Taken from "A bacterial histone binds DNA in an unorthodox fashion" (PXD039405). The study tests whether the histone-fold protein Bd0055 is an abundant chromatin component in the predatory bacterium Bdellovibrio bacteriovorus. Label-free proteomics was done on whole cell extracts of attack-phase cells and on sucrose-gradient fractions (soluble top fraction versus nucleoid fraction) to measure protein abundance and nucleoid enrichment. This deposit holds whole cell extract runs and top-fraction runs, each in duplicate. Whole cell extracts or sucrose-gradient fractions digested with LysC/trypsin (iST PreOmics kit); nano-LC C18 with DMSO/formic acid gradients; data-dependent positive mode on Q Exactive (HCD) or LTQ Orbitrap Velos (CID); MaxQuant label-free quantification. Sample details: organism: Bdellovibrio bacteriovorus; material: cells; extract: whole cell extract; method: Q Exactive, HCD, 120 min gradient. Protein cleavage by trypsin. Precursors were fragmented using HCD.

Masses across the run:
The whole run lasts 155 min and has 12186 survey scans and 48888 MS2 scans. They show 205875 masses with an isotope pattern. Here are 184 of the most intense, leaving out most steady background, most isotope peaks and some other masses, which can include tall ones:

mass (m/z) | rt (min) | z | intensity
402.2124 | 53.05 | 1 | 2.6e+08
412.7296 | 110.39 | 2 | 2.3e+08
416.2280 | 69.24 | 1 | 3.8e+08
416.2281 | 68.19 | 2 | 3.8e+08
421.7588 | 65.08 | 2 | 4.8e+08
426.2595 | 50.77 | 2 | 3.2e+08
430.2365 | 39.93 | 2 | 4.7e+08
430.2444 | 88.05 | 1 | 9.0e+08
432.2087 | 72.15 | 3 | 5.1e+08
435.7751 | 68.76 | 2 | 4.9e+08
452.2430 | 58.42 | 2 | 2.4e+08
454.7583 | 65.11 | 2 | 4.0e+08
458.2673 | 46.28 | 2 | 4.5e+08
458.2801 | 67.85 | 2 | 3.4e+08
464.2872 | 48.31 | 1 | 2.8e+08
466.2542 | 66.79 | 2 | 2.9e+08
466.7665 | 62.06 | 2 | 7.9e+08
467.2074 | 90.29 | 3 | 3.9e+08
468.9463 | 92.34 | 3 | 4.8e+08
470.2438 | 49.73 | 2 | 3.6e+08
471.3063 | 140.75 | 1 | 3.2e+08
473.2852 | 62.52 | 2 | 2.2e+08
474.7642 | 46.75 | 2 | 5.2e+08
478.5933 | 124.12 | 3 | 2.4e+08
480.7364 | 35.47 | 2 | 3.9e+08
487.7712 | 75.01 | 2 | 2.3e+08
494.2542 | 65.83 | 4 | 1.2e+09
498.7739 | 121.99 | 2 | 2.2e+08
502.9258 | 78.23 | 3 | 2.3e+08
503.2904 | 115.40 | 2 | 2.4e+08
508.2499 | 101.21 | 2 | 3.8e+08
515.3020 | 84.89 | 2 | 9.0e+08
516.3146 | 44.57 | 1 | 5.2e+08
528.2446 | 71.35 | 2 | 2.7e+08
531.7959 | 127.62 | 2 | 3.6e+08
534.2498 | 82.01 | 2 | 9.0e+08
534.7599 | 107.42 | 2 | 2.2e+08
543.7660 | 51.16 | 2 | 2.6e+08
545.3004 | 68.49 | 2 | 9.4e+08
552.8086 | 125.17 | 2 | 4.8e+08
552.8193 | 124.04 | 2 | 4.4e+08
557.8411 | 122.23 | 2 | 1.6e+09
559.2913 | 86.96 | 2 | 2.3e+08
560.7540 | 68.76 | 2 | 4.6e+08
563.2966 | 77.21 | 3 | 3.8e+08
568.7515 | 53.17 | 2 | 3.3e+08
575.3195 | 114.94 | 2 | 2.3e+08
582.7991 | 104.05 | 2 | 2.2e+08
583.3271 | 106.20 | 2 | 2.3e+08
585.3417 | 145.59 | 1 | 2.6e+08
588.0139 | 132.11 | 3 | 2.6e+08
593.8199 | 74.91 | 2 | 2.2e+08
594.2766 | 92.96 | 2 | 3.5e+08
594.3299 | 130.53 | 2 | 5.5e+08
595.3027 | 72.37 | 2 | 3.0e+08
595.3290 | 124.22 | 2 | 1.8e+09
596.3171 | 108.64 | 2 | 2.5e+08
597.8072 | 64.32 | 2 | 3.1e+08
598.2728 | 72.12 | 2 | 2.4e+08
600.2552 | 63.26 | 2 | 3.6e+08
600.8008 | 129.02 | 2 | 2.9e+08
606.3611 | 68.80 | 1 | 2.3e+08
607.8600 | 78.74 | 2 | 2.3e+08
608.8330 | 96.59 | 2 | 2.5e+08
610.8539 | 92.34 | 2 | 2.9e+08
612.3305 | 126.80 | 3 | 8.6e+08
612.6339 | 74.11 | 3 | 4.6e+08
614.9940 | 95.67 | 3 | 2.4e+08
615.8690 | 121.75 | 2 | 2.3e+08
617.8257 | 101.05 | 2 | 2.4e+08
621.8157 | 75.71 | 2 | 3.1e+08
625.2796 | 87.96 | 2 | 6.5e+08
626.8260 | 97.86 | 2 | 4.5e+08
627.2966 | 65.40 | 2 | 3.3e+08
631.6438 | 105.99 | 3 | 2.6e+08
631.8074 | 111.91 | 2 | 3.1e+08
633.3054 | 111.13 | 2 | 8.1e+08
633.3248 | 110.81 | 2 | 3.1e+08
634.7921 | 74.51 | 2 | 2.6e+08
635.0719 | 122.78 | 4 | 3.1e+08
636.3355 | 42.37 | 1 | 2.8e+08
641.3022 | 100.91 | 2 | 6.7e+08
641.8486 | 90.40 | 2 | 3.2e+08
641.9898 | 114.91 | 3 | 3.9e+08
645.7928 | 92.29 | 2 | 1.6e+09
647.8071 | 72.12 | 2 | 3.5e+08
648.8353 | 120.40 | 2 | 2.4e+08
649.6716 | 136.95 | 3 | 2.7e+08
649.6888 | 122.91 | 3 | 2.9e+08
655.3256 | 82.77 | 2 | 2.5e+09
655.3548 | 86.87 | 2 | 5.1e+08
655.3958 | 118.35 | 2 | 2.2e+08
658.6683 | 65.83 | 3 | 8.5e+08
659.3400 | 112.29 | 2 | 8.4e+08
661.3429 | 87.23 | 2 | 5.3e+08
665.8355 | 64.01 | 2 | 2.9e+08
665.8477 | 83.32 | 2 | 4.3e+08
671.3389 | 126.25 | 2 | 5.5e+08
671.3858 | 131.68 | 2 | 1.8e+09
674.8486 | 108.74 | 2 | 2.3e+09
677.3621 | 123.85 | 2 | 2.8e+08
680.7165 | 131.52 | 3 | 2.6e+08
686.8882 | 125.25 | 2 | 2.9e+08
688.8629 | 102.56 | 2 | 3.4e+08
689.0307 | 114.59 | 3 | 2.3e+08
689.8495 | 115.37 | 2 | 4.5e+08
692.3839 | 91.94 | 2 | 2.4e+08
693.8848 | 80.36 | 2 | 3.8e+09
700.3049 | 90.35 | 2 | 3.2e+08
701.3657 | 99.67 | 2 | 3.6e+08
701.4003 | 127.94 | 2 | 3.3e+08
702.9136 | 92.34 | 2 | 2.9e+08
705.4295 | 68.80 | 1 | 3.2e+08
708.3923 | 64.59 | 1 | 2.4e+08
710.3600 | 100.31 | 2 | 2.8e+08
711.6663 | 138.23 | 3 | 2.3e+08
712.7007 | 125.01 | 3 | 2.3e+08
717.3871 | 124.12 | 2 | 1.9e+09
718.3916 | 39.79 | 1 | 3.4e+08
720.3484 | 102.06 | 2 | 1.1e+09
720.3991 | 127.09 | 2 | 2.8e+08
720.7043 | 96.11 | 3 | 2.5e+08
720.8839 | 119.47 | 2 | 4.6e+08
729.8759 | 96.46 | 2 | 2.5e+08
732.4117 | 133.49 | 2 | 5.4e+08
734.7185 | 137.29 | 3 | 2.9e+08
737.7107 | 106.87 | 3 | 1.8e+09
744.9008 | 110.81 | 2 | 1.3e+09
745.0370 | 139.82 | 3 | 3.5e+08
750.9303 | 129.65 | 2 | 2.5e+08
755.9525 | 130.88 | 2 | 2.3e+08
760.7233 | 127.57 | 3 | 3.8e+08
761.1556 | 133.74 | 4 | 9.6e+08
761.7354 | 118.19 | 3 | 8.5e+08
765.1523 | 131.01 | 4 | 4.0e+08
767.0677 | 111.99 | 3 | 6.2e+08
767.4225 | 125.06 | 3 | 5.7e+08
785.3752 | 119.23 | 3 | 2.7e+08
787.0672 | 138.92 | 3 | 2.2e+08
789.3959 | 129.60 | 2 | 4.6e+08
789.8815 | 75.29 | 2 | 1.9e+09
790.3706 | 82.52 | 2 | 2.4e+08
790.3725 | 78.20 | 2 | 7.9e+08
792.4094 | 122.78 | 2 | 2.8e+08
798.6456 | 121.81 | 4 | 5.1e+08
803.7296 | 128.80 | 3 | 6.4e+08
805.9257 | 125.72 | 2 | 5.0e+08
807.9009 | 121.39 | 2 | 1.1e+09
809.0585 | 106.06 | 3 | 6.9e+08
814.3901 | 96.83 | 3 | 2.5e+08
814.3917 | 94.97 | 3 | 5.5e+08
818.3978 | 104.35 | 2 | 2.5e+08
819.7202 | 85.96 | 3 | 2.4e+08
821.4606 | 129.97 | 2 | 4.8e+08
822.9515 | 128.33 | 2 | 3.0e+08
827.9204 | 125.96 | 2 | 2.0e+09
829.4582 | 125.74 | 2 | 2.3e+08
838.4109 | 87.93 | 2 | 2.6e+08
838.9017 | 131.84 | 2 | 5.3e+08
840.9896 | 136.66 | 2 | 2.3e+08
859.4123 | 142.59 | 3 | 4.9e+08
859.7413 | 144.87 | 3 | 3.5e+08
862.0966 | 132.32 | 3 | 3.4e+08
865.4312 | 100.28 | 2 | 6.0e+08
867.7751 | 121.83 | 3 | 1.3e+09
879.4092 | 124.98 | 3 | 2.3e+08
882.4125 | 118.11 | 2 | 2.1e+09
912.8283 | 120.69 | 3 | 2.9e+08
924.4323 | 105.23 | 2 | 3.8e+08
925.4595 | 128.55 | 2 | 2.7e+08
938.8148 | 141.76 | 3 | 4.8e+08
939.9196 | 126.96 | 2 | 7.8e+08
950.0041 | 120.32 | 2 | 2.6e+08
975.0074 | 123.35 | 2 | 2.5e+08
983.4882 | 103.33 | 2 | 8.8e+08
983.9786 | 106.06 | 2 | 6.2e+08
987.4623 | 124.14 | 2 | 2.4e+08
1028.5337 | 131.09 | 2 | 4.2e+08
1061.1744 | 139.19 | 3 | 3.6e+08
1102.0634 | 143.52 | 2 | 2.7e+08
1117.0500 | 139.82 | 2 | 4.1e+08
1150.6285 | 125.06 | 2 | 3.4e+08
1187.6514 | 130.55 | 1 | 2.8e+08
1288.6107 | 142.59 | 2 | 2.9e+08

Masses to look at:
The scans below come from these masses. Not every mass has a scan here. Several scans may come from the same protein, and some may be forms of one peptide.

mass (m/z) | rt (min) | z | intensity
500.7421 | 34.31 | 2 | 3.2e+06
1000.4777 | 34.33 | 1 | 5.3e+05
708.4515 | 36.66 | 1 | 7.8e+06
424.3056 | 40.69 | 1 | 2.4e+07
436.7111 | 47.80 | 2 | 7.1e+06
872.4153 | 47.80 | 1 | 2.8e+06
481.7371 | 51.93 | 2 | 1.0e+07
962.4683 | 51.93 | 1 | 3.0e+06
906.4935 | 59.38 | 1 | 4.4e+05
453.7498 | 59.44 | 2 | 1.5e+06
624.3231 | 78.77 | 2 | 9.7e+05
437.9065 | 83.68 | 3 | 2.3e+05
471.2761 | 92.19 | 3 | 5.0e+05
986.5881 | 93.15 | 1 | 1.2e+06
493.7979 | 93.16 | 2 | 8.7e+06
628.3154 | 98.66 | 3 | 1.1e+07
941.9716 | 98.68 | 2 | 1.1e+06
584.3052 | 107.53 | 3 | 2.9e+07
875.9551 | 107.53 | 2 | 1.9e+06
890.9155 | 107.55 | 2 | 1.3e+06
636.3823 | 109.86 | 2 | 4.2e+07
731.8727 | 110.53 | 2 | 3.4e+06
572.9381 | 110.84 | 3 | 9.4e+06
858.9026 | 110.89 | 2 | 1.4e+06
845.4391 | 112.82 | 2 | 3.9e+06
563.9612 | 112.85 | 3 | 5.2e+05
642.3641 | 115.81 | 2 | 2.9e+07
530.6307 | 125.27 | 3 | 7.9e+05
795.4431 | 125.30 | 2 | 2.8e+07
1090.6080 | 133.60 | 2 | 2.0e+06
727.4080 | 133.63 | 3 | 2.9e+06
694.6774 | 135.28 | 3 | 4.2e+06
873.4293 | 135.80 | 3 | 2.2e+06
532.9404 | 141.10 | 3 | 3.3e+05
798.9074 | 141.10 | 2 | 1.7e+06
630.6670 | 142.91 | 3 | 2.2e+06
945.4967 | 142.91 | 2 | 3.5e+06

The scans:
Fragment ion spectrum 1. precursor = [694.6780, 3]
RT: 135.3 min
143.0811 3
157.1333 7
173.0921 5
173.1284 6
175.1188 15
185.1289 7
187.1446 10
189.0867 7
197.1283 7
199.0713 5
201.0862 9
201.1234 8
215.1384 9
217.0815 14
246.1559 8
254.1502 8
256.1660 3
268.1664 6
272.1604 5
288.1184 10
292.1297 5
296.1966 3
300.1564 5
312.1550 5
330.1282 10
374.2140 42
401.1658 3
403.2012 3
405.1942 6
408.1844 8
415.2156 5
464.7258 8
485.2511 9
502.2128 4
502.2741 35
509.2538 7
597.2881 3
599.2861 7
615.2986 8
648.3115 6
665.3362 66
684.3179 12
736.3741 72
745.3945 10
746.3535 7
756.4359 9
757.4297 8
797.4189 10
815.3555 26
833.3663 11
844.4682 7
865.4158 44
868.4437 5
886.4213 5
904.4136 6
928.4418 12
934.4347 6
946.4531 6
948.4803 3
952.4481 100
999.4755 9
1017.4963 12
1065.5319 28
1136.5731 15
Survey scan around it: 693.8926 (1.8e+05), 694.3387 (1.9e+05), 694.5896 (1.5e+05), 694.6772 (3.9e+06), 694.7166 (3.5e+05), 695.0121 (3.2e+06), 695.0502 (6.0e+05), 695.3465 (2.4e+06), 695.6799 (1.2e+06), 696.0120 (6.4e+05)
Best match: LTAEEAMSLAISEAYQGAAR
Posterior probability: 99%
Annotated peaks:
143.0811 int AA
157.1333 int LA-CO
173.0921 int TA
173.1284 int SL-CO
175.1188 y_1
185.1289 int LA
187.1446 a_2
189.0867 int SE-CO
197.1283 b_2-H2O
199.0713 int SE-H2O
201.0862 int AE
201.1234 int SL
215.1384 b_2
217.0815 int SE
246.1559 y_2
254.1502 int SLA-H2O
268.1664 b_3-H2O
272.1604 int SLA
288.1184 int SEA
292.1297 int YQ
330.1282 int AEE
374.2140 y_4
401.1658 int AEEA
403.2012 int AMSL
415.2156 b_4
485.2511 y_5-NH3
502.2741 y_5
597.2881 b_6-H2O
615.2986 b_6
648.3115 y_6-NH3
665.3362 y_6
736.3741 y_7
815.3555 b_8-H2O
833.3663 b_8
865.4158 y_8
928.4418 b_9-H2O
946.4531 b_9
952.4481 y_9
999.4755 b_10-H2O
1017.4963 b_10
1065.5319 y_10
1136.5731 y_11

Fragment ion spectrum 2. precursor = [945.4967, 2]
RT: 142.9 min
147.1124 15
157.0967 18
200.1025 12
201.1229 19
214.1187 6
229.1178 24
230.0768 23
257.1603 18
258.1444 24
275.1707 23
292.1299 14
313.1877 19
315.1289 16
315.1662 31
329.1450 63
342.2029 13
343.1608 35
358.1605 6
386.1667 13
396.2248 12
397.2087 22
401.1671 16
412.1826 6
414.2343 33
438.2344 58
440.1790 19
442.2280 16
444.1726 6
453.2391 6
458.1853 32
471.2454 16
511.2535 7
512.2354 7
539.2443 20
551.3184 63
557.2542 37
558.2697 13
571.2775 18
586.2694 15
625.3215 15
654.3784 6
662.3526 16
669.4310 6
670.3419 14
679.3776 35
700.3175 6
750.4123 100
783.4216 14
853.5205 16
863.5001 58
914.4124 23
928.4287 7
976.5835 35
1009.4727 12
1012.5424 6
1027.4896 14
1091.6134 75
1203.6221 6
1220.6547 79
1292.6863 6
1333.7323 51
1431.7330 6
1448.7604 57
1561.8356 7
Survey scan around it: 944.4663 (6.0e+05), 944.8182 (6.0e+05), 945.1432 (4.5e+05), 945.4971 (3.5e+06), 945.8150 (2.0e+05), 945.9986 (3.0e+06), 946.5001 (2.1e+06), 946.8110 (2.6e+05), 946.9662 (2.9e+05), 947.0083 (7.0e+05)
Best match: VGGDLDLEDLLAQLYQK
Posterior probability: 99%
Annotated peaks:
147.1124 y_1
157.0967 b_2
200.1025 int AQ
201.1229 int DL-CO
214.1187 b_3
229.1178 int DL
230.0768 int GGD
257.1603 y_2-H2O
258.1444 y_2-NH3
275.1707 y_2
292.1299 int YQ
313.1877 int LAQ
329.1450 b_4
342.2029 int LDL
343.1608 int GGDL
358.1605 int DLE
401.1671 int GDLD
414.2343 a_5
438.2344 y_3
442.2280 b_5
471.2454 int LDLE
539.2443 b_6-H2O
551.3184 y_4
557.2542 b_6
662.3526 y_5-NH3
670.3419 b_7
679.3776 y_5
750.4123 y_6
863.5001 y_7
914.4124 b_9
976.5835 y_8
1009.4727 b_10-H2O
1027.4896 b_10
1091.6134 y_9
1203.6221 y_10-NH3
1220.6547 y_10
1333.7323 y_11
1431.7330 y_12-NH3
1448.7604 y_12
1561.8356 y_13

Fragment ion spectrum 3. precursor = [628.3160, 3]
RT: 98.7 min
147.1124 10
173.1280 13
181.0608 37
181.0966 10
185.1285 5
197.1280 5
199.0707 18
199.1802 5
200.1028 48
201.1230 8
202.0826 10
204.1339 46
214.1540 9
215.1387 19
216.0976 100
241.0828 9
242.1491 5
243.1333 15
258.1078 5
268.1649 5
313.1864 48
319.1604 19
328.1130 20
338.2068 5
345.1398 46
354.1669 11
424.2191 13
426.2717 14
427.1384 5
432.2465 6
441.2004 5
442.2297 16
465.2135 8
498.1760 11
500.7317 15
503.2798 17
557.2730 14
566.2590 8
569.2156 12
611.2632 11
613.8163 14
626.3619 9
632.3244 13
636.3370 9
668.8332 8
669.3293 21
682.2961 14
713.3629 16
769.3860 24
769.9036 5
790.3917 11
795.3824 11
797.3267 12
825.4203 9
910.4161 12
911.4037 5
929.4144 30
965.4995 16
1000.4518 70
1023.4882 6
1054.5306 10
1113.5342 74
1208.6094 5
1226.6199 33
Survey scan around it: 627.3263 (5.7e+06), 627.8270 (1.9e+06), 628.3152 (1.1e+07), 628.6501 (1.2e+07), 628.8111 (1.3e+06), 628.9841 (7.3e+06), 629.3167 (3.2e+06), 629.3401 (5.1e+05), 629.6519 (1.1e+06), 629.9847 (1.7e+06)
Best match: SQELAQIIAC(cam)HEALDGK
Posterior probability: 99%
Annotated peaks:
147.1124 y_1
185.1285 int LA
199.0707 b_2-NH3
200.1028 int AQ
204.1339 y_2
214.1540 int QI-CO
215.1387 int EL-CO
216.0976 b_2
242.1491 int QI
243.1333 int EL
258.1078 int QE
313.1864 int LAQ
319.1604 y_3
328.1130 b_3-NH3
345.1398 b_3
426.2717 int LAQI
427.1384 int C(cam)HE
432.2465 y_4
441.2004 b_4-NH3
442.2297 int QELA
465.2135 y_8²⁺
498.1760 int AC(cam)HE
500.7317 y_9²⁺
503.2798 y_5
557.2730 y_10²⁺
613.8163 y_11²⁺
632.3244 y_6
668.8332 y_12-H2O²⁺
669.3293 y_12-NH3²⁺
713.3629 y_13²⁺
769.3860 y_7
769.9036 y_14²⁺
825.4203 y_15-H2O²⁺
911.4037 y_8-H2O
929.4144 y_8
1000.4518 y_9
1113.5342 y_10
1208.6094 y_11-H2O
1226.6199 y_11

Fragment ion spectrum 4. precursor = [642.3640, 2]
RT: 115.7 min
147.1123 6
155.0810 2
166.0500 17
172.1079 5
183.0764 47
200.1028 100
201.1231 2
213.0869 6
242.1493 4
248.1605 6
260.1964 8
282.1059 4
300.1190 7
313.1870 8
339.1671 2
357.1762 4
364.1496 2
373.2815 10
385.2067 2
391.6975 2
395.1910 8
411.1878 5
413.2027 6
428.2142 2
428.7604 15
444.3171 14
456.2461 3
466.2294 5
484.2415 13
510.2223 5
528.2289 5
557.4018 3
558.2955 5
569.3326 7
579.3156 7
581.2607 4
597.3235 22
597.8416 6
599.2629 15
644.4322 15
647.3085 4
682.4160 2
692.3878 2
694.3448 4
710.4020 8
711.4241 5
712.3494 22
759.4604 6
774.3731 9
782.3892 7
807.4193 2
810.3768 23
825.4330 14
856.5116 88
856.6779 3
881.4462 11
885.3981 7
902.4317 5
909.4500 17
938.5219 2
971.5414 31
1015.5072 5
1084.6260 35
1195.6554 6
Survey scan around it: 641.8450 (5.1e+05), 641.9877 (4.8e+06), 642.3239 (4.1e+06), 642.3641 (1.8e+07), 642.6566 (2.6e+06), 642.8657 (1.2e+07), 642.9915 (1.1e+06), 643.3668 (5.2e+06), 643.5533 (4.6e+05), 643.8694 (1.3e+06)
Best match: AQLDPDSIALLK
Posterior probability: 99%
Annotated peaks:
147.1123 y_1
172.1079 a_2
183.0764 b_2-NH3
200.1028 b_2
201.1231 int SI
213.0869 int DP
242.1493 int QL
260.1964 y_2
282.1059 int PDS-H2O
300.1190 int PDS
313.1870 b_3
357.1762 int QLD
373.2815 y_3
411.1878 b_4-NH3
413.2027 int PDSI
428.2142 b_4
428.7604 y_8²⁺
444.3171 y_4
484.2415 int PDSIA
557.4018 y_5
597.3235 int PDSIAL
597.8416 y_11-H2O²⁺
644.4322 y_6
759.4604 y_7
856.5116 y_8
971.5414 y_9
1084.6260 y_10
1195.6554 y_11-NH3
Probably co-isolated: VDREFYVLQSEFYTK/3 at m/z 641.99, with y_2 248.1605, y_4 558.2955, b_6 810.3768, b_7 909.4500, y_8 1015.5072

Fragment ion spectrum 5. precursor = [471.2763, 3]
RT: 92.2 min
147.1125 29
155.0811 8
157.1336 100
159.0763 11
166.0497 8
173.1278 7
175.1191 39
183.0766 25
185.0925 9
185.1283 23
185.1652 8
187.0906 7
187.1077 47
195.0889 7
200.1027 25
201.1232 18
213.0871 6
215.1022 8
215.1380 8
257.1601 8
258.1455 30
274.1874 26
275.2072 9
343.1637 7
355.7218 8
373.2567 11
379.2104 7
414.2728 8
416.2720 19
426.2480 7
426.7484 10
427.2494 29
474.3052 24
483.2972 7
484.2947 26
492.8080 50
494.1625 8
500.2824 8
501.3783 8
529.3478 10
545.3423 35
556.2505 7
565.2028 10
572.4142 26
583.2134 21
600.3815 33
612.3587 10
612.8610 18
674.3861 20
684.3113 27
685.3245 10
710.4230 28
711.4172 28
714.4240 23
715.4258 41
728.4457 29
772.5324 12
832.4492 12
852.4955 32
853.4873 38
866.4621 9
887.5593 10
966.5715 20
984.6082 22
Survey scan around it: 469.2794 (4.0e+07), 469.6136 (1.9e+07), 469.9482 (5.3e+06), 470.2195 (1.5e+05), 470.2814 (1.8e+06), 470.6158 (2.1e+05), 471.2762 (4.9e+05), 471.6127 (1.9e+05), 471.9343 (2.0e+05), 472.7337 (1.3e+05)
Relative to scan 4, the neutral mass is about 128.09 Da heavier. Shared peaks include that scan's b_2 and y_1. Shifted by that mass: scan 4's y_3 to 501.3783 (y_4 here), y_4 to 572.4142 (y_5 here), y_6 to 772.5324 (y_7 here), y_7 to 887.5593 (y_8 here), y_8 to 984.6082 (y_9 here).
Best match: AQLDPDSIALLKK
Posterior probability: 99%
Annotated peaks:
147.1125 y_1
183.0766 b_2-NH3
200.1027 b_2
275.2072 y_2
484.2947 y_9-NH3²⁺
492.8080 y_9²⁺
501.3783 y_4
572.4142 y_5
772.5324 y_7
887.5593 y_8
984.6082 y_9

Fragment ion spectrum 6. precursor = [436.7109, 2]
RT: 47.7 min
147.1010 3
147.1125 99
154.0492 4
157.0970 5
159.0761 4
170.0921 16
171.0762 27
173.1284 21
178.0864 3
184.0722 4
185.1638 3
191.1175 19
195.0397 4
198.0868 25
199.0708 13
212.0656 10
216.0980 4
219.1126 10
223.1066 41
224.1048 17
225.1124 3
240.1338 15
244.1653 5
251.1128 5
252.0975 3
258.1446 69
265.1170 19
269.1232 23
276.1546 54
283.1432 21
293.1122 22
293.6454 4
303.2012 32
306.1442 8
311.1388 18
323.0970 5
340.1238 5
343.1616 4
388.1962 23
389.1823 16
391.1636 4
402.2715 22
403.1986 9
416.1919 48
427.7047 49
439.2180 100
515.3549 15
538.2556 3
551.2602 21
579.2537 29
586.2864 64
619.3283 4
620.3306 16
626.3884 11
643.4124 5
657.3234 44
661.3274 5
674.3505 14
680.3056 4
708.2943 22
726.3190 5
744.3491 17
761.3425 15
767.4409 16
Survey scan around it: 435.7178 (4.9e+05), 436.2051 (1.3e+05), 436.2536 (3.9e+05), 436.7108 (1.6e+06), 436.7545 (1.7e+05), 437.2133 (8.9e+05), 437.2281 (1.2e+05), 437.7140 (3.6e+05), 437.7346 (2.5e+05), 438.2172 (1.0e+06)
Best match: QSAFYEK
Posterior probability: 99%
Annotated peaks:
147.1125 y_1
159.0761 int SA
191.1175 int AF-CO
198.0868 b_2-H2O
199.0708 b_2-NH3
216.0980 b_2
219.1126 int AF
258.1446 y_2-H2O
265.1170 int YE-CO
269.1232 b_3-H2O
276.1546 y_2
283.1432 int FY-CO
293.1122 int YE
293.6454 y_4²⁺
306.1442 int SAF
311.1388 int FY
416.1919 b_4-H2O
427.7047 precursor-H2O²⁺
439.2180 y_3
579.2537 b_5-H2O
586.2864 y_4
657.3234 y_5
708.2943 b_6-H2O
744.3491 y_6
Probably co-isolated: NNQLVGVK/2 at m/z 436.25, with y_3 303.2012, y_4 402.2715, y_5 515.3549, y_6 643.4124

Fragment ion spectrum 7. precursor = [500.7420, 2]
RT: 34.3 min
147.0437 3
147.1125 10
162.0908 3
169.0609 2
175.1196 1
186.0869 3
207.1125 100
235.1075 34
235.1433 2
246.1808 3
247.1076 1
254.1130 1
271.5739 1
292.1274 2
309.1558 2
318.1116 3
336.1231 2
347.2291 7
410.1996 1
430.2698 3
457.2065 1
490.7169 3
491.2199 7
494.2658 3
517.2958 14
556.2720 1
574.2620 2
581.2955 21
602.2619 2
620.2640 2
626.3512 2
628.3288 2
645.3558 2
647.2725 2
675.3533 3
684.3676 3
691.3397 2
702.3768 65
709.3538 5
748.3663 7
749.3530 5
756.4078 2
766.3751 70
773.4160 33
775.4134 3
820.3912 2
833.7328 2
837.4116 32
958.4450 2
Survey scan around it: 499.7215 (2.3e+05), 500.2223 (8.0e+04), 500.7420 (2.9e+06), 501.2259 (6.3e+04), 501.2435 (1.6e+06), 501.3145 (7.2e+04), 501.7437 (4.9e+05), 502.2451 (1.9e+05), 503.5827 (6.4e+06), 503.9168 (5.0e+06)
Best match: YAGQSM(ox)TVK
Posterior probability: 99%
Annotated peaks:
147.1125 y_1
186.0869 int GQ
207.1125 a_2
235.1075 b_2
246.1808 y_2
292.1274 b_3
318.1116 int SM(ox)T-H2O
336.1231 int SM(ox)T
347.2291 y_3
494.2658 y_4
517.2958 y_5-CH4SO
581.2955 y_5
645.3558 y_6-CH4SO
691.3397 y_6-H2O
702.3768 y_7-CH4SO
709.3538 y_6
748.3663 y_7-H2O
749.3530 y_7-NH3
766.3751 y_7
773.4160 y_8-CH4SO
820.3912 y_8-NH3
837.4116 y_8

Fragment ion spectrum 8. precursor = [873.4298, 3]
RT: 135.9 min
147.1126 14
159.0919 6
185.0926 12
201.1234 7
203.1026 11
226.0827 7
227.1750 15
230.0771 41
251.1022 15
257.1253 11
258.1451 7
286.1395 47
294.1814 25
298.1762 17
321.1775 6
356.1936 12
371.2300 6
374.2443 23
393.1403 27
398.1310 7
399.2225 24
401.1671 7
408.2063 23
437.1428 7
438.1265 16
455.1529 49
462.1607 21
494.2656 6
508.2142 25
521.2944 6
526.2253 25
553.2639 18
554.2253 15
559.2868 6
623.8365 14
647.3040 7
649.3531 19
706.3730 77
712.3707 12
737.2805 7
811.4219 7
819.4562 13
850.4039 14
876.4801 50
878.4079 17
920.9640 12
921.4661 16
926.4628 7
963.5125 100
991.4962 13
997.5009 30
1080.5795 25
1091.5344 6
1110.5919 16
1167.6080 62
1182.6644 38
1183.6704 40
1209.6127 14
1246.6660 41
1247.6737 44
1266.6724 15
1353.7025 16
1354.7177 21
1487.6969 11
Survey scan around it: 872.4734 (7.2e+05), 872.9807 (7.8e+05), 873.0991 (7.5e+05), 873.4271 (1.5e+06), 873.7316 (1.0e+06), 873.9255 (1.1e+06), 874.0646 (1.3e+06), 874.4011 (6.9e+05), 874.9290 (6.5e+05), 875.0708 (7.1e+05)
Best match: unknown

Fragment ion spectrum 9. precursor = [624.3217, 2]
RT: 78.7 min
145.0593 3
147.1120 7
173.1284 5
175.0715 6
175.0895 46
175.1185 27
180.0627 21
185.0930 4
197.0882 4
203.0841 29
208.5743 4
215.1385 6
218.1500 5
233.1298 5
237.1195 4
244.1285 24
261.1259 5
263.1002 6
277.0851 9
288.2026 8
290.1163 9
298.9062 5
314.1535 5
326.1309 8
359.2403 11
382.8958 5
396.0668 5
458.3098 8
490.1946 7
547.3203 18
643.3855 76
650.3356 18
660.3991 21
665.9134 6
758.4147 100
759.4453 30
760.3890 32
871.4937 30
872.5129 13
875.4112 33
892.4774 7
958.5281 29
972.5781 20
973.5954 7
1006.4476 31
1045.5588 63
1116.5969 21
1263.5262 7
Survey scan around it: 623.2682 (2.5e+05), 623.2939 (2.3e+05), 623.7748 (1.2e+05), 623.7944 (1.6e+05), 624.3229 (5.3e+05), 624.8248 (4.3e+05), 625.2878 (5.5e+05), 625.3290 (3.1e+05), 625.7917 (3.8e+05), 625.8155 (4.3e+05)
Best match: MASSLDGQVALR
Posterior probability: 99%
Annotated peaks:
175.0715 int SS
175.0895 a_2
175.1185 y_1
203.0841 b_2
288.2026 y_2
290.1163 b_3
359.2403 y_3
458.3098 y_4
643.3855 y_6
758.4147 y_7
871.4937 y_8
958.5281 y_9
1045.5588 y_10
1116.5969 y_11
Probably co-isolated: SGVMDGAALDDAK/2 at m/z 625.29, with b_2 145.0593, y_1 147.1120, y_2 218.1500, b_3 244.1285, b_5 490.1946, y_9 875.4112, y_10 1006.4476

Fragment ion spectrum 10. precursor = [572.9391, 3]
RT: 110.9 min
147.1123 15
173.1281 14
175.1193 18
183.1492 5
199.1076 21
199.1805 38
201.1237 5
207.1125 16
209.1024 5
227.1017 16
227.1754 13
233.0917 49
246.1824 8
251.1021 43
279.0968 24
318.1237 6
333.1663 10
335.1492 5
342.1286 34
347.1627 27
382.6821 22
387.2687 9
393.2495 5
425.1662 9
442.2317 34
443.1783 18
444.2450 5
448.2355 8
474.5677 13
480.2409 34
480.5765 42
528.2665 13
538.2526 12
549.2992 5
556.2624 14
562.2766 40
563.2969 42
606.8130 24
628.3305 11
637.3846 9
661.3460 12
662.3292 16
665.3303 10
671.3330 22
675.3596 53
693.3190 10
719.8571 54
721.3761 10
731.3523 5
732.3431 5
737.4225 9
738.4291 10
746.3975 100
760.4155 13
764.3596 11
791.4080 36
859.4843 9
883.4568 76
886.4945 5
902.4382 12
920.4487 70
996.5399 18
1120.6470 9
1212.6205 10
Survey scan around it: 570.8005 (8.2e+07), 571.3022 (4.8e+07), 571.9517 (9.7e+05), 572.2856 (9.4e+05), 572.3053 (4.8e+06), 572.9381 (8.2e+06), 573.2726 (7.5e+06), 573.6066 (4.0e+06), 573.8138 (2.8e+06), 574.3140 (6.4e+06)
Best match: YDPEDTLHALNIC(cam)R
Posterior probability: 99%
Annotated peaks:
175.1193 y_1
199.1076 int PE-CO
209.1024 int HA
227.1017 int PE
251.1021 a_2
279.0968 b_2
318.1237 y_2-NH3
335.1492 y_2
342.1286 int DPE
442.2317 y_7²⁺
443.1783 int PEDT
448.2355 y_3
480.2409 y_12³⁺
480.5765 y_12³⁺ isotope
549.2992 y_9²⁺
556.2624 int PEDTL
562.2766 y_4
606.8130 y_10²⁺
662.3292 y_11-H2O²⁺
671.3330 y_11²⁺
675.3596 y_5
693.3190 int PEDTLH
719.8571 y_12²⁺
746.3975 y_6
883.4568 y_7
996.5399 y_8
1212.6205 y_10

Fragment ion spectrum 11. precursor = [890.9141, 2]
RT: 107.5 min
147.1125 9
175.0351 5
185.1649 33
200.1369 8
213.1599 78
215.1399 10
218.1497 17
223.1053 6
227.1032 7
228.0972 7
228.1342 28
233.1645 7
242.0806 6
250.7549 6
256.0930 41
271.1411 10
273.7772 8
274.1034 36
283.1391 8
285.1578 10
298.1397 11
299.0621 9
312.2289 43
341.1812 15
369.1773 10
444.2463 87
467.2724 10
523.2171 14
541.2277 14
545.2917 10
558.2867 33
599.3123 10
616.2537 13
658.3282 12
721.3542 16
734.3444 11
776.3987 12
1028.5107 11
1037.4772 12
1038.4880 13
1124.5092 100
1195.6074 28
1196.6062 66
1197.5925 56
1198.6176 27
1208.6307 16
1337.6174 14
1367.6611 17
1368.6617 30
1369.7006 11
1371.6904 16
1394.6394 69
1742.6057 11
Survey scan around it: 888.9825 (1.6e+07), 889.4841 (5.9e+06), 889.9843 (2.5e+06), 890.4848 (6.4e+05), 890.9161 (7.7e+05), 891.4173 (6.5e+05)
Best match: DGTIGNVSFDETTPEAK
Posterior probability: 99%
Annotated peaks:
147.1125 y_1
218.1497 y_2
256.0930 b_3-H2O
271.1411 int GNV
274.1034 b_3
285.1578 int IGN
298.1397 int PEA
369.1773 b_4-H2O
444.2463 y_4
541.2277 b_6-NH3
545.2917 y_5
1037.4772 y_9
1038.4880 y_9 isotope
1124.5092 y_10
1337.6174 y_12
1394.6394 y_13

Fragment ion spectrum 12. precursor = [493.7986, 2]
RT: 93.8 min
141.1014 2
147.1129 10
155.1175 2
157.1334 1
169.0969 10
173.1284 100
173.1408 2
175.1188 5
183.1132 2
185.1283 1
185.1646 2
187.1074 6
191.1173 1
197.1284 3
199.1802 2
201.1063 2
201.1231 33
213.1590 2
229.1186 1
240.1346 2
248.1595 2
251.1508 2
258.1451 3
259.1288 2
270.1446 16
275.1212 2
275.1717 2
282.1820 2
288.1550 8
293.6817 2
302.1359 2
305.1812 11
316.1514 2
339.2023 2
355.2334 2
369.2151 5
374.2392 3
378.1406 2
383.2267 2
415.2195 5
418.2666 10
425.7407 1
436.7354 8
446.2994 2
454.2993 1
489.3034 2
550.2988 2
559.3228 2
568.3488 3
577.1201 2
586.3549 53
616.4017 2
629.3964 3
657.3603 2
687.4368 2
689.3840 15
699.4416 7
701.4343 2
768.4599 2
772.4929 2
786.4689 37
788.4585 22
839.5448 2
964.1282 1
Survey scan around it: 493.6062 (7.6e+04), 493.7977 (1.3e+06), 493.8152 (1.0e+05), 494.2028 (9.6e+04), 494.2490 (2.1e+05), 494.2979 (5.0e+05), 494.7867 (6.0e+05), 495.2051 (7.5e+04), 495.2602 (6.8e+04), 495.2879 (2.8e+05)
Best match: SLSLPAIGTK
Posterior probability: 99%
Annotated peaks:
141.1014 int PA-CO
147.1129 y_1
157.1334 int AI-CO
169.0969 int PA
173.1284 a_2
183.1132 b_2-H2O
185.1283 int AI
201.1231 b_2
248.1595 y_2
270.1446 b_3-H2O
282.1820 int LPA
288.1550 b_3
293.6817 y_6²⁺
305.1812 y_3
339.2023 int PAIG
369.2151 int SLPA
383.2267 b_4-H2O
418.2666 y_4
489.3034 y_5
568.3488 y_6-H2O
586.3549 y_6
699.4416 y_7
768.4599 y_8-H2O
786.4689 y_8

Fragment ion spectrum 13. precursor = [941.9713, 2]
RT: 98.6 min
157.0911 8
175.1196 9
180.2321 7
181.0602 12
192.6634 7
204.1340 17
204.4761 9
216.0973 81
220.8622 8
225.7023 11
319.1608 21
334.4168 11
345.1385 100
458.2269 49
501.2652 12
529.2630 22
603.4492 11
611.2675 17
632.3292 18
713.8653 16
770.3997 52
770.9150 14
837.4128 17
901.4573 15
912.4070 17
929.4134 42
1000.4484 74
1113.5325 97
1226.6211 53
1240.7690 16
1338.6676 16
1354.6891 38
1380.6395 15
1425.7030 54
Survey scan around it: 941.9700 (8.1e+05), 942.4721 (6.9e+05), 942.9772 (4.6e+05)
The same neutral mass as scan 3, at another charge and at about the same time. The peaks in common include that scan's b_3, y_2, y_3, y_6, y_8, y_9, y_10 and y_11.
Best match: SQELAQIIAC(cam)HEALDGK
Posterior probability: 99%
Annotated peaks:
204.1340 y_2
216.0973 b_2
319.1608 y_3
345.1385 b_3
458.2269 b_4
501.2652 a_5
529.2630 b_5
632.3292 y_6
770.3997 b_7
929.4134 y_8
1000.4484 y_9
1113.5325 y_10
1226.6211 y_11
1354.6891 y_12
1380.6395 b_12
1425.7030 y_13

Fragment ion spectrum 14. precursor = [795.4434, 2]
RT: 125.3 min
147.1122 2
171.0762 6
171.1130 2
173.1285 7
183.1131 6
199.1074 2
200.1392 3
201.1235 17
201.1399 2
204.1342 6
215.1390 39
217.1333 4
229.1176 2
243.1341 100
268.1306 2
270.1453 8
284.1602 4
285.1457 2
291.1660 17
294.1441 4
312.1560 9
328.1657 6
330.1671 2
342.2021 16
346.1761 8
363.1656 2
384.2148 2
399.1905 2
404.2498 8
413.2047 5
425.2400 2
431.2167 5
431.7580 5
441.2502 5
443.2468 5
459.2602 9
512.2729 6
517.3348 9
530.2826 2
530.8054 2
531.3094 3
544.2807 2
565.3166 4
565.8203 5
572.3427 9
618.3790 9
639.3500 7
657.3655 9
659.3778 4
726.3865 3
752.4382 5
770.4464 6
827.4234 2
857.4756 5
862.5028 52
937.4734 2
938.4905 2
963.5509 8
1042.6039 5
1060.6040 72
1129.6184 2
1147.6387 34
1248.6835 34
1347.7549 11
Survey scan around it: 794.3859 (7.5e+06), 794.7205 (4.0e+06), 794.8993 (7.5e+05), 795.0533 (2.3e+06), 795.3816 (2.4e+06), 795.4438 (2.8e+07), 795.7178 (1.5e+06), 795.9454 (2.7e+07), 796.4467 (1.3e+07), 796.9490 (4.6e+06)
Best match: LEVTSPTPFTLISGK
Posterior probability: 99%
Annotated peaks:
147.1122 y_1
171.1130 int PT-CO
173.1285 int VT-CO
183.1131 int VT-H2O
199.1074 int PT
201.1235 int VT
204.1342 y_2
215.1390 a_2
229.1176 int EV
243.1341 b_2
291.1660 y_3
312.1560 int EVT-H2O
328.1657 int TPF-H2O
330.1671 int EVT
342.2021 b_3
346.1761 int TPF
404.2498 y_4
425.2400 b_4-H2O
431.7580 y_8²⁺
443.2468 b_4
459.2602 int PFTL
512.2729 b_5-H2O
517.3348 y_5
530.2826 b_5
530.8054 y_10²⁺
531.3094 y_10²⁺ isotope
544.2807 int PTPFT
565.3166 y_11-H2O²⁺
565.8203 y_11-H2O²⁺ isotope
572.3427 int PFTLI
618.3790 y_6
659.3778 int PFTLIS
862.5028 y_8
963.5509 y_9
1060.6040 y_10
1129.6184 y_11-H2O
1147.6387 y_11
1248.6835 y_12
1347.7549 y_13

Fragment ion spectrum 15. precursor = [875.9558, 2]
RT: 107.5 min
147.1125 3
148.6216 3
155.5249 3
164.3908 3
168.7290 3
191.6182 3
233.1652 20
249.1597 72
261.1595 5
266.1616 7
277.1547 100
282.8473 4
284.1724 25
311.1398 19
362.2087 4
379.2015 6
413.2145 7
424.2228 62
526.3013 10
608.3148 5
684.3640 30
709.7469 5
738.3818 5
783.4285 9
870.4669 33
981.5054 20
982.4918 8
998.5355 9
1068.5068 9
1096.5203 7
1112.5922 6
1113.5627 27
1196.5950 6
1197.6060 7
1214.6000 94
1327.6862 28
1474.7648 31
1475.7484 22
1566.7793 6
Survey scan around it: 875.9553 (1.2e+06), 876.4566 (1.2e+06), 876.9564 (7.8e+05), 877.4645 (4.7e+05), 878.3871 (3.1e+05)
Best match: IYFITDQSVSALEHK
Posterior probability: 99%
Annotated peaks:
147.1125 y_1
233.1652 int FI-CO
249.1597 a_2
261.1595 int FI
266.1616 y_2-H2O
277.1547 b_2
284.1724 y_2
311.1398 int YF
362.2087 int FIT
413.2145 y_3
424.2228 b_3
526.3013 y_4
684.3640 y_6
783.4285 y_7
870.4669 y_8
981.5054 y_9-NH3
998.5355 y_9
1096.5203 y_10-NH3
1113.5627 y_10
1196.5950 y_11-H2O
1197.6060 y_11-H2O isotope
1214.6000 y_11
1327.6862 y_12
1474.7648 y_13

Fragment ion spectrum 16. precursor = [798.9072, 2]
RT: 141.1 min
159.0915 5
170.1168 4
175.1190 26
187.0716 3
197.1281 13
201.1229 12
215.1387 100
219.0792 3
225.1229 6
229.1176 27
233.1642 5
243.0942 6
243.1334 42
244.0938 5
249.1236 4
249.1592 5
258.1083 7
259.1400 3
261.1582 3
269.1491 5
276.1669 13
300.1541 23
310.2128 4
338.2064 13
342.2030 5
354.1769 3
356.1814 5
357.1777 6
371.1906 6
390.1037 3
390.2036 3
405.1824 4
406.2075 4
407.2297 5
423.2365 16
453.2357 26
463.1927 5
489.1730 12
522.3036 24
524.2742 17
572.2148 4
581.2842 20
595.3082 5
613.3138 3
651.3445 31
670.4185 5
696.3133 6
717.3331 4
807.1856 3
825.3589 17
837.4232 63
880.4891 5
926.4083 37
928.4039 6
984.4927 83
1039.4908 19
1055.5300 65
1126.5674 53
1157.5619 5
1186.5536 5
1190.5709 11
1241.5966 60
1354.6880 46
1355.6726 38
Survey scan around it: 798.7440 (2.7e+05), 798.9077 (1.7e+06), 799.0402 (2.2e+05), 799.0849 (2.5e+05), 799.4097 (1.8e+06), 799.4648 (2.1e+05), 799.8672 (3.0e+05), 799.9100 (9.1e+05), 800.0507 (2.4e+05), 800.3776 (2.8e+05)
Best match: EILDAAFWEVFTR
Posterior probability: 99%
Annotated peaks:
159.0915 imm W
175.1190 y_1
187.0716 int DA
201.1229 int LD-CO
215.1387 a_2
225.1229 b_2-H2O
229.1176 int LD
243.1334 b_2
249.1236 int FT
258.1083 int DAA
259.1400 y_2-NH3
276.1669 y_2
300.1541 int LDA
338.2064 b_3-H2O
342.2030 int ILD
371.1906 int LDAA
406.2075 y_3-NH3
423.2365 y_3
453.2357 b_4-H2O
522.3036 y_4
524.2742 b_5-H2O
595.3082 b_6-H2O
613.3138 b_6
651.3445 y_5
837.4232 y_6
984.4927 y_7
1055.5300 y_8
1126.5674 y_9
1241.5966 y_10
1354.6880 y_11

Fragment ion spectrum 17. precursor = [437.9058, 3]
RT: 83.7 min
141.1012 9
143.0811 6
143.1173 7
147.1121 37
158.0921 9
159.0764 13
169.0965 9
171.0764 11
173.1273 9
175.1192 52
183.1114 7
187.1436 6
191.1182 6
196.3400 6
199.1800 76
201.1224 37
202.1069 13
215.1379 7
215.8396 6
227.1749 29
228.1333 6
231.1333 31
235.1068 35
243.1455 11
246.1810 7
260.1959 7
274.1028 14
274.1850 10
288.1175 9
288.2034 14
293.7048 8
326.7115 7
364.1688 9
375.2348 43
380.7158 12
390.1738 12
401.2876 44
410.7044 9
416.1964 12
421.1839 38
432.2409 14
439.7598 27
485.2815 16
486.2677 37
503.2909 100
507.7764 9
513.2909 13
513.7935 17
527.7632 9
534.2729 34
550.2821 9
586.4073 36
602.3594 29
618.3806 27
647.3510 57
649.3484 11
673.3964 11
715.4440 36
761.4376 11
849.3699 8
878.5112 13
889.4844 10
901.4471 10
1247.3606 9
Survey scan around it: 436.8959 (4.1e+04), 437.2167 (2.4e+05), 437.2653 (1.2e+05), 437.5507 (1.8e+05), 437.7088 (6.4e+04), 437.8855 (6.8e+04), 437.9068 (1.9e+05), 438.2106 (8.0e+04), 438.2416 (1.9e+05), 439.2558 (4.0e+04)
Against scan 6, the neutral mass is about 439.29 Da heavier. Shifted by that mass, divided by the ion's charge: that scan's y_1 to 586.4073 (y_4 here), y_2 to 715.4440 (y_5 here), y_3 to 878.5112 (y_6 here), y_4²⁺ to 513.2909 (y_7²⁺ here).
Best match: QSAFYEK(cam)LLR
Posterior probability: 90%
Annotated peaks:
158.0921 y_1-NH3
175.1192 y_1
288.2034 y_2
293.7048 y_4²⁺
401.2876 y_3
416.1964 b_4-H2O
439.7598 y_6²⁺
513.2909 y_7²⁺
513.7935 y_7²⁺ isotope
586.4073 y_4
715.4440 y_5
878.5112 y_6

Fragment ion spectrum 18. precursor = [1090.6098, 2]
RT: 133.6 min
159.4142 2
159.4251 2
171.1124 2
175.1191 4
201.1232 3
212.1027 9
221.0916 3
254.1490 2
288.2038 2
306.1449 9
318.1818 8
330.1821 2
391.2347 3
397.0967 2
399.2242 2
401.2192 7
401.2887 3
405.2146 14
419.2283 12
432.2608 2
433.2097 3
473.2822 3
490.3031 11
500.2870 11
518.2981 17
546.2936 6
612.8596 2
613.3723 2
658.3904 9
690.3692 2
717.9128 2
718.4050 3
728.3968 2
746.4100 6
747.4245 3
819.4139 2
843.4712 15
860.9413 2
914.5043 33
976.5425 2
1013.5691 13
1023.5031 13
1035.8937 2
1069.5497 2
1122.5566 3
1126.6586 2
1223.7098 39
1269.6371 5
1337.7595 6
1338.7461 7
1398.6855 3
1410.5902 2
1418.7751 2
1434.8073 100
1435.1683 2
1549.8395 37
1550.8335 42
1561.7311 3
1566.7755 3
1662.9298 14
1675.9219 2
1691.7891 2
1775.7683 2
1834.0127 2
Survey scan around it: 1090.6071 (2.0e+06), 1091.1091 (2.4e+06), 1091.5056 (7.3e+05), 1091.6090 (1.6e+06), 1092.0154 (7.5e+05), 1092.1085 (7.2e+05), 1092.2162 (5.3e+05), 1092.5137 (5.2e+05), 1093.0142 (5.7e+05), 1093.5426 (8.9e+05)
Best match: VTFGLIDPNPLVAGQGAEILR
Posterior probability: 99%
Annotated peaks:
171.1124 int GL
175.1191 y_1
201.1232 b_2
212.1027 int PN
288.2038 y_2
306.1449 int TFG
318.1818 int FGL
330.1821 b_3-H2O
399.2242 int GLID
401.2887 y_3
405.2146 b_4
419.2283 int TFGL
490.3031 a_5
500.2870 b_5-H2O
518.2981 b_5
613.3723 b_6-H2O
658.3904 y_6
717.9128 y_14²⁺
728.3968 b_7-H2O
746.4100 b_7
843.4712 b_8
914.5043 y_9
1013.5691 y_10
1126.6586 y_11
1223.7098 y_12
1337.7595 b_13
1434.8073 y_14
1549.8395 y_15
1550.8335 y_15 isotope
1662.9298 y_16
Probably co-isolated: GYASLEYEFVGFEESDLVK/2 at m/z 1091.52, with b_2 221.0916, y_6 690.3692, y_7 819.4139, y_9 1023.5031, y_11 1269.6371, y_12 1398.6855

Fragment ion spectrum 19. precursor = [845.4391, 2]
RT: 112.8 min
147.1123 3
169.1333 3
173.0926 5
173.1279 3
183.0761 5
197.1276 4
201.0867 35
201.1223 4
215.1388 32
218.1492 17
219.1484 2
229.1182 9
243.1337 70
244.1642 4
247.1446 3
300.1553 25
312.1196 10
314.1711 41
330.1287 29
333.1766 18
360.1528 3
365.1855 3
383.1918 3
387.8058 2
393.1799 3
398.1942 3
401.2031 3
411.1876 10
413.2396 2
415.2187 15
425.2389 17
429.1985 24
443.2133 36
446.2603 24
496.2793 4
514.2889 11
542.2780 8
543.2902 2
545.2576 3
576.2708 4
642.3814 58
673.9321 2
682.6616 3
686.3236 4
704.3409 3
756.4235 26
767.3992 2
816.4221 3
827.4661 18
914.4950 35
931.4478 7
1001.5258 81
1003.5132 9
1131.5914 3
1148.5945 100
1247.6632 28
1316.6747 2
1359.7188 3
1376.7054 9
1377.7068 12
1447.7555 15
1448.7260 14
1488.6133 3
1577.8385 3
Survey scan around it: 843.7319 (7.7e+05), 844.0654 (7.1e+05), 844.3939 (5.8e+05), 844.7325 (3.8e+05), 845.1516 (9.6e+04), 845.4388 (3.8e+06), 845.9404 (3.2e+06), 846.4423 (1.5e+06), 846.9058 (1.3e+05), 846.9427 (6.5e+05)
Best match: IEAEVFSSANPVLDAK
Posterior probability: 99%
Annotated peaks:
147.1123 y_1
169.1333 int PV-CO
173.0926 int EA-CO
183.0761 int EA-H2O
197.1276 int PV
201.0867 int EA
201.1223 y_2-NH3
215.1388 a_2
218.1492 y_2
219.1484 int VF-CO
229.1182 int EV
243.1337 b_2
247.1446 int VF
300.1553 int AEV
312.1196 int EAE-H2O
314.1711 b_3
330.1287 int EAE
333.1766 y_3
360.1528 int SSAN
393.1799 int FSSA
415.2187 a_4
425.2389 int PVLD
429.1985 int EAEV
443.2133 b_4
446.2603 y_4
496.2793 int PVLDA
514.2889 a_5
542.2780 b_5
642.3814 y_6
756.4235 y_7
827.4661 y_8
914.4950 y_9
1001.5258 y_10
1148.5945 y_11
1247.6632 y_12
1376.7054 y_13
1377.7068 y_13 isotope

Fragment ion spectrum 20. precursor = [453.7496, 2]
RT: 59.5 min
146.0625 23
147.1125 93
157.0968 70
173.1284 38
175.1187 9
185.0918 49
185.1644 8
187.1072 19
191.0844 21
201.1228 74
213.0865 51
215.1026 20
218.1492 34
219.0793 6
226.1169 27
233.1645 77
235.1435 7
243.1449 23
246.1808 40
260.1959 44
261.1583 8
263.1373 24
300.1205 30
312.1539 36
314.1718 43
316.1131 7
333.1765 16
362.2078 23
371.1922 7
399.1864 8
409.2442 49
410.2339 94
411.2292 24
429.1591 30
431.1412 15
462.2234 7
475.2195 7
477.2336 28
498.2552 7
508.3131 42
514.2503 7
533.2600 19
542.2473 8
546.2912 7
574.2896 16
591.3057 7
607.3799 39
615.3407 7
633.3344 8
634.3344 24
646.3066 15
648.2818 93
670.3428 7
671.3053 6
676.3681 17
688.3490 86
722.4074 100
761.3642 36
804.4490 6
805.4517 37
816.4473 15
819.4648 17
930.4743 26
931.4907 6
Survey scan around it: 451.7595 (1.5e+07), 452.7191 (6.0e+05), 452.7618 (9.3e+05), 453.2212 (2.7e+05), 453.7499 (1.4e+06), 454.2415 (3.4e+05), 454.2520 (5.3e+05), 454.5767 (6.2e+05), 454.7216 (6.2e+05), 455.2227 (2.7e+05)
Best match: SPDVVYVK
Posterior probability: 99%
Annotated peaks:
147.1125 y_1
157.0968 a_2
185.0918 b_2
246.1808 y_2
300.1205 b_3
312.1539 int PDV
314.1718 int DVV
362.2078 int VVY
371.1922 a_4
399.1864 b_4
409.2442 y_3
410.2339 y_7²⁺
477.2336 int DVVY
498.2552 b_5
508.3131 y_4
574.2896 int PDVVY
607.3799 y_5
722.4074 y_6
819.4648 y_7

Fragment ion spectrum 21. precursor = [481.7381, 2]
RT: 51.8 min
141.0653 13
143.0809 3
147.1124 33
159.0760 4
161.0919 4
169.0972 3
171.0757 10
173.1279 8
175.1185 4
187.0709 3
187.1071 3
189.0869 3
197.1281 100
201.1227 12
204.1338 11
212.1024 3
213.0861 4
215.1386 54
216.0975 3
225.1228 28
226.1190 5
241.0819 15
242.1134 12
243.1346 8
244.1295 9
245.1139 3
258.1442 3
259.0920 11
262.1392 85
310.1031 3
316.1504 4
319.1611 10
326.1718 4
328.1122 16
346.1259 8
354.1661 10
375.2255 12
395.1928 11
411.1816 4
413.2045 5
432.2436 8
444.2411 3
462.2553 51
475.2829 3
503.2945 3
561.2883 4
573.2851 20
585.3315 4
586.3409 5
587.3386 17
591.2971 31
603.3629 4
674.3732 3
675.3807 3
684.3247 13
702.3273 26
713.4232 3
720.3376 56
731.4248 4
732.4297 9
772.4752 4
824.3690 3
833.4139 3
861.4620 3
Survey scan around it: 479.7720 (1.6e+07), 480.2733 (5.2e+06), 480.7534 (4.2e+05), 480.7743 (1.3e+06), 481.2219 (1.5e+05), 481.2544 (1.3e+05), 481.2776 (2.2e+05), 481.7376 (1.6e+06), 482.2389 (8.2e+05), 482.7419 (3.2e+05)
Best match: ELEESIDK
Posterior probability: 99%
Annotated peaks:
147.1124 y_1
173.1279 int SI-CO
201.1227 int SI
215.1386 a_2
225.1228 b_2-H2O
241.0819 int EE-H2O
243.1346 b_2
244.1295 y_2-H2O
245.1139 y_2-NH3
259.0920 int EE
262.1392 y_2
316.1504 int SID
328.1122 int EES-H2O
346.1259 int EES
354.1661 b_3-H2O
375.2255 y_3
444.2411 y_4-H2O
462.2553 y_4
573.2851 y_5-H2O
591.2971 y_5
702.3273 y_6-H2O
720.3376 y_6
833.4139 y_7

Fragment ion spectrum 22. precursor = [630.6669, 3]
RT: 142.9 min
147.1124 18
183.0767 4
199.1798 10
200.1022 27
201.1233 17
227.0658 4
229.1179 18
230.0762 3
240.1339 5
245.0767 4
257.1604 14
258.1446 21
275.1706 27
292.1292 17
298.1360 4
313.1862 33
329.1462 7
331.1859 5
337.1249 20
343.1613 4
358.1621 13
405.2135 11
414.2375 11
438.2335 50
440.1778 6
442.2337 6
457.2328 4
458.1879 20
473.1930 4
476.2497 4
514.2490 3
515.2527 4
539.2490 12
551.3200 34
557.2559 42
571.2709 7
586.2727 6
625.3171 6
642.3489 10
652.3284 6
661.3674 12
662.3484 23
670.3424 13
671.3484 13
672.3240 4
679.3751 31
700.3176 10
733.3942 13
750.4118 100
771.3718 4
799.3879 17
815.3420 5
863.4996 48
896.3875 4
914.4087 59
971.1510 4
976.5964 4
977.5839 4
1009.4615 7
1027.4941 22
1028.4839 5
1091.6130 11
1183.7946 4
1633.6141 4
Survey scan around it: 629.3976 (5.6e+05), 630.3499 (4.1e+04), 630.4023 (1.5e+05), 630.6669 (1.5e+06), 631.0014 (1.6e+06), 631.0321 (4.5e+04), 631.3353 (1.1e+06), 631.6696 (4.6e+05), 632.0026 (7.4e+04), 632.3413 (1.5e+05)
The same neutral mass as scan 2, at another charge and at about the same time. The peaks in common include that scan's y_2, y_3, y_4, y_5, y_6, y_7, y_8 and y_9.
Best match: VGGDLDLEDLLAQLYQK
Posterior probability: 99%
Annotated peaks:
147.1124 y_1
200.1022 int AQ
201.1233 int DL-CO
227.0658 int ED-H2O
229.1179 int DL
230.0762 int GGD
245.0767 int ED
257.1604 y_2-H2O
258.1446 y_2-NH3
275.1706 y_2
292.1292 int YQ
313.1862 int LAQ
329.1462 b_4
343.1613 int GGDL
358.1621 int DLE
405.2135 int QLY
414.2375 a_5
438.2335 y_3
442.2337 b_5
457.2328 int DLDL
476.2497 int AQLY
539.2490 b_6-H2O
551.3200 y_4
557.2559 b_6
642.3489 a_7
652.3284 b_7-H2O
662.3484 y_5-NH3
670.3424 b_7
679.3751 y_5
733.3942 y_6-NH3
750.4118 y_6
799.3879 b_8
863.4996 y_7
896.3875 b_9-H2O
914.4087 b_9
976.5964 y_8
1027.4941 b_10
1091.6130 y_9

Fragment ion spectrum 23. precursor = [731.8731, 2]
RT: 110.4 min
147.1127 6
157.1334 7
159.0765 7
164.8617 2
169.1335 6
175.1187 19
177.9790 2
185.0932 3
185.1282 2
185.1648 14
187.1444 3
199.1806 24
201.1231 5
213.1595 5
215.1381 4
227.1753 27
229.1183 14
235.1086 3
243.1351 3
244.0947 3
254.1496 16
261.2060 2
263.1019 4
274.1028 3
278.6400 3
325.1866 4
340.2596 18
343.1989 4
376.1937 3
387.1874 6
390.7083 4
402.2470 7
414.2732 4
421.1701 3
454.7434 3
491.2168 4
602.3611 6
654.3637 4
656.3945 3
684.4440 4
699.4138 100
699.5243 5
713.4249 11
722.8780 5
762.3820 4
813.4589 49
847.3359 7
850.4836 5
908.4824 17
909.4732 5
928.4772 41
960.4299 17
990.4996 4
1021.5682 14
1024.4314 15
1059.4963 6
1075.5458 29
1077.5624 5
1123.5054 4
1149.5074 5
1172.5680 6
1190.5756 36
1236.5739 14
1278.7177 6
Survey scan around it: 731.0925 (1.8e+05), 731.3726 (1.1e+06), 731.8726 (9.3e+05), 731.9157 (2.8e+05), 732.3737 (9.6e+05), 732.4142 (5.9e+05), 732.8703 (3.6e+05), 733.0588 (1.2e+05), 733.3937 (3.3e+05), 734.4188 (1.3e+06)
Best match: GTIDFDNPSLNIR selected as M+1
Posterior probability: 99%
Annotated peaks:
159.0765 b_2
175.1187 y_1
185.0932 int PS
187.1444 int TI-CO
201.1231 int SL
215.1381 int TI
229.1183 int ID
235.1086 int DF-CO
254.1496 b_3-H2O
263.1019 int DF
387.1874 b_4
402.2470 y_3
491.2168 int IDFD
602.3611 y_5
699.4138 y_6
813.4589 y_7
928.4772 y_8
1075.5458 y_9
1172.5680 y_10-H2O
1190.5756 y_10

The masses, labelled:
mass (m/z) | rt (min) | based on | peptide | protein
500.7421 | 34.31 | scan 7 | YAGQSM(ox)TVK | Uncharacterized protein (Q6MKK5)
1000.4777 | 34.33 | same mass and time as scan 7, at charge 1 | YAGQSM(ox)TVK | Uncharacterized protein (Q6MKK5)
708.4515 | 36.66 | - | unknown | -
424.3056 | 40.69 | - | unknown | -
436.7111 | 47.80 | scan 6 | QSAFYEK | Uncharacterized protein (Q6MKK5)
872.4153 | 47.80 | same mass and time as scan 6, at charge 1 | QSAFYEK | Uncharacterized protein (Q6MKK5)
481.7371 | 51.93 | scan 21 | ELEESIDK | Uncharacterized protein (Q6MKK5)
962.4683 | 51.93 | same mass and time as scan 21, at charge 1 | ELEESIDK | Uncharacterized protein (Q6MKK5)
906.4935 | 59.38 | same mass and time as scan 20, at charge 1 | SPDVVYVK | ribD
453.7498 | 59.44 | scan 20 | SPDVVYVK | ribD
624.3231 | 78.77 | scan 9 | MASSLDGQVALR | ribD
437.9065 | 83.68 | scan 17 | QSAFYEK(cam)LLR | Uncharacterized protein (Q6MKK5)
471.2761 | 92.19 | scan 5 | AQLDPDSIALLKK | Uncharacterized protein (Q6MKK5)
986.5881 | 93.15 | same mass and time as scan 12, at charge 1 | SLSLPAIGTK | ribD
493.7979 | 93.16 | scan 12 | SLSLPAIGTK | ribD
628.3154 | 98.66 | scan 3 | SQELAQIIAC(cam)HEALDGK | Uncharacterized protein (Q6MKK5)
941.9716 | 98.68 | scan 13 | SQELAQIIAC(cam)HEALDGK | Uncharacterized protein (Q6MKK5)
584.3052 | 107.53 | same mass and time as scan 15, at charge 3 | IYFITDQSVSALEHK | Uncharacterized protein (Q6MKK5)
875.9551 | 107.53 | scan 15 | IYFITDQSVSALEHK | Uncharacterized protein (Q6MKK5)
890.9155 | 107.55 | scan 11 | DGTIGNVSFDETTPEAK | Uncharacterized protein (Q6MKK5)
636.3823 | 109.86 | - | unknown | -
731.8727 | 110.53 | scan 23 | GTIDFDNPSLNIR selected as M+1 | ribD
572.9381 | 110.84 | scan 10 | YDPEDTLHALNIC(cam)R | Uncharacterized protein (Q6MKK5)
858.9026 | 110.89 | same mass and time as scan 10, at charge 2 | YDPEDTLHALNIC(cam)R | Uncharacterized protein (Q6MKK5)
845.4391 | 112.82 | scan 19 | IEAEVFSSANPVLDAK | ribD
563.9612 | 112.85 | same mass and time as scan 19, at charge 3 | IEAEVFSSANPVLDAK | ribD
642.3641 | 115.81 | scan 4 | AQLDPDSIALLK | Uncharacterized protein (Q6MKK5)
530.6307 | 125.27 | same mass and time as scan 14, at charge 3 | LEVTSPTPFTLISGK | Uncharacterized protein (Q6MKK5)
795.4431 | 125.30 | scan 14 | LEVTSPTPFTLISGK | Uncharacterized protein (Q6MKK5)
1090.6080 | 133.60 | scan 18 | VTFGLIDPNPLVAGQGAEILR | ribD
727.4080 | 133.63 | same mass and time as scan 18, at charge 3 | VTFGLIDPNPLVAGQGAEILR | ribD
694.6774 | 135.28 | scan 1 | LTAEEAMSLAISEAYQGAAR | ribD
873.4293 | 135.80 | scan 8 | unknown | -
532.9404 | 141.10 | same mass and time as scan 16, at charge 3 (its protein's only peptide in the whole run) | EILDAAFWEVFTR | Transcriptional regulator (Q6MH81) (rests on one peptide)
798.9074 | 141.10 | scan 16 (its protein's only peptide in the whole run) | EILDAAFWEVFTR | Transcriptional regulator (Q6MH81) (rests on one peptide)
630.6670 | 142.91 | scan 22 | VGGDLDLEDLLAQLYQK | ribD
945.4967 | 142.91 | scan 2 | VGGDLDLEDLLAQLYQK | ribD

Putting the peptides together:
- Scans 1, 2, 9, 12, 18, 19, 20, 22 and 23: 8 peptides of Riboflavin biosynthesis protein RibD (ribD, Q6MHJ9). These scans cover residues 6-35, 113-133, 137-152, 179-190, 221-233, 292-299 and 302-318 of its 394 residues.
- Scans 3, 4, 5, 6, 7, 10, 11, 13, 14, 15, 17 and 21: 11 peptides of Uncharacterized protein (Bd2383, Q6MKK5). These scans cover residues 31-47, 55-69, 71-94, 111-127, 135-147, 164-177 and 183-200 of its 215 residues.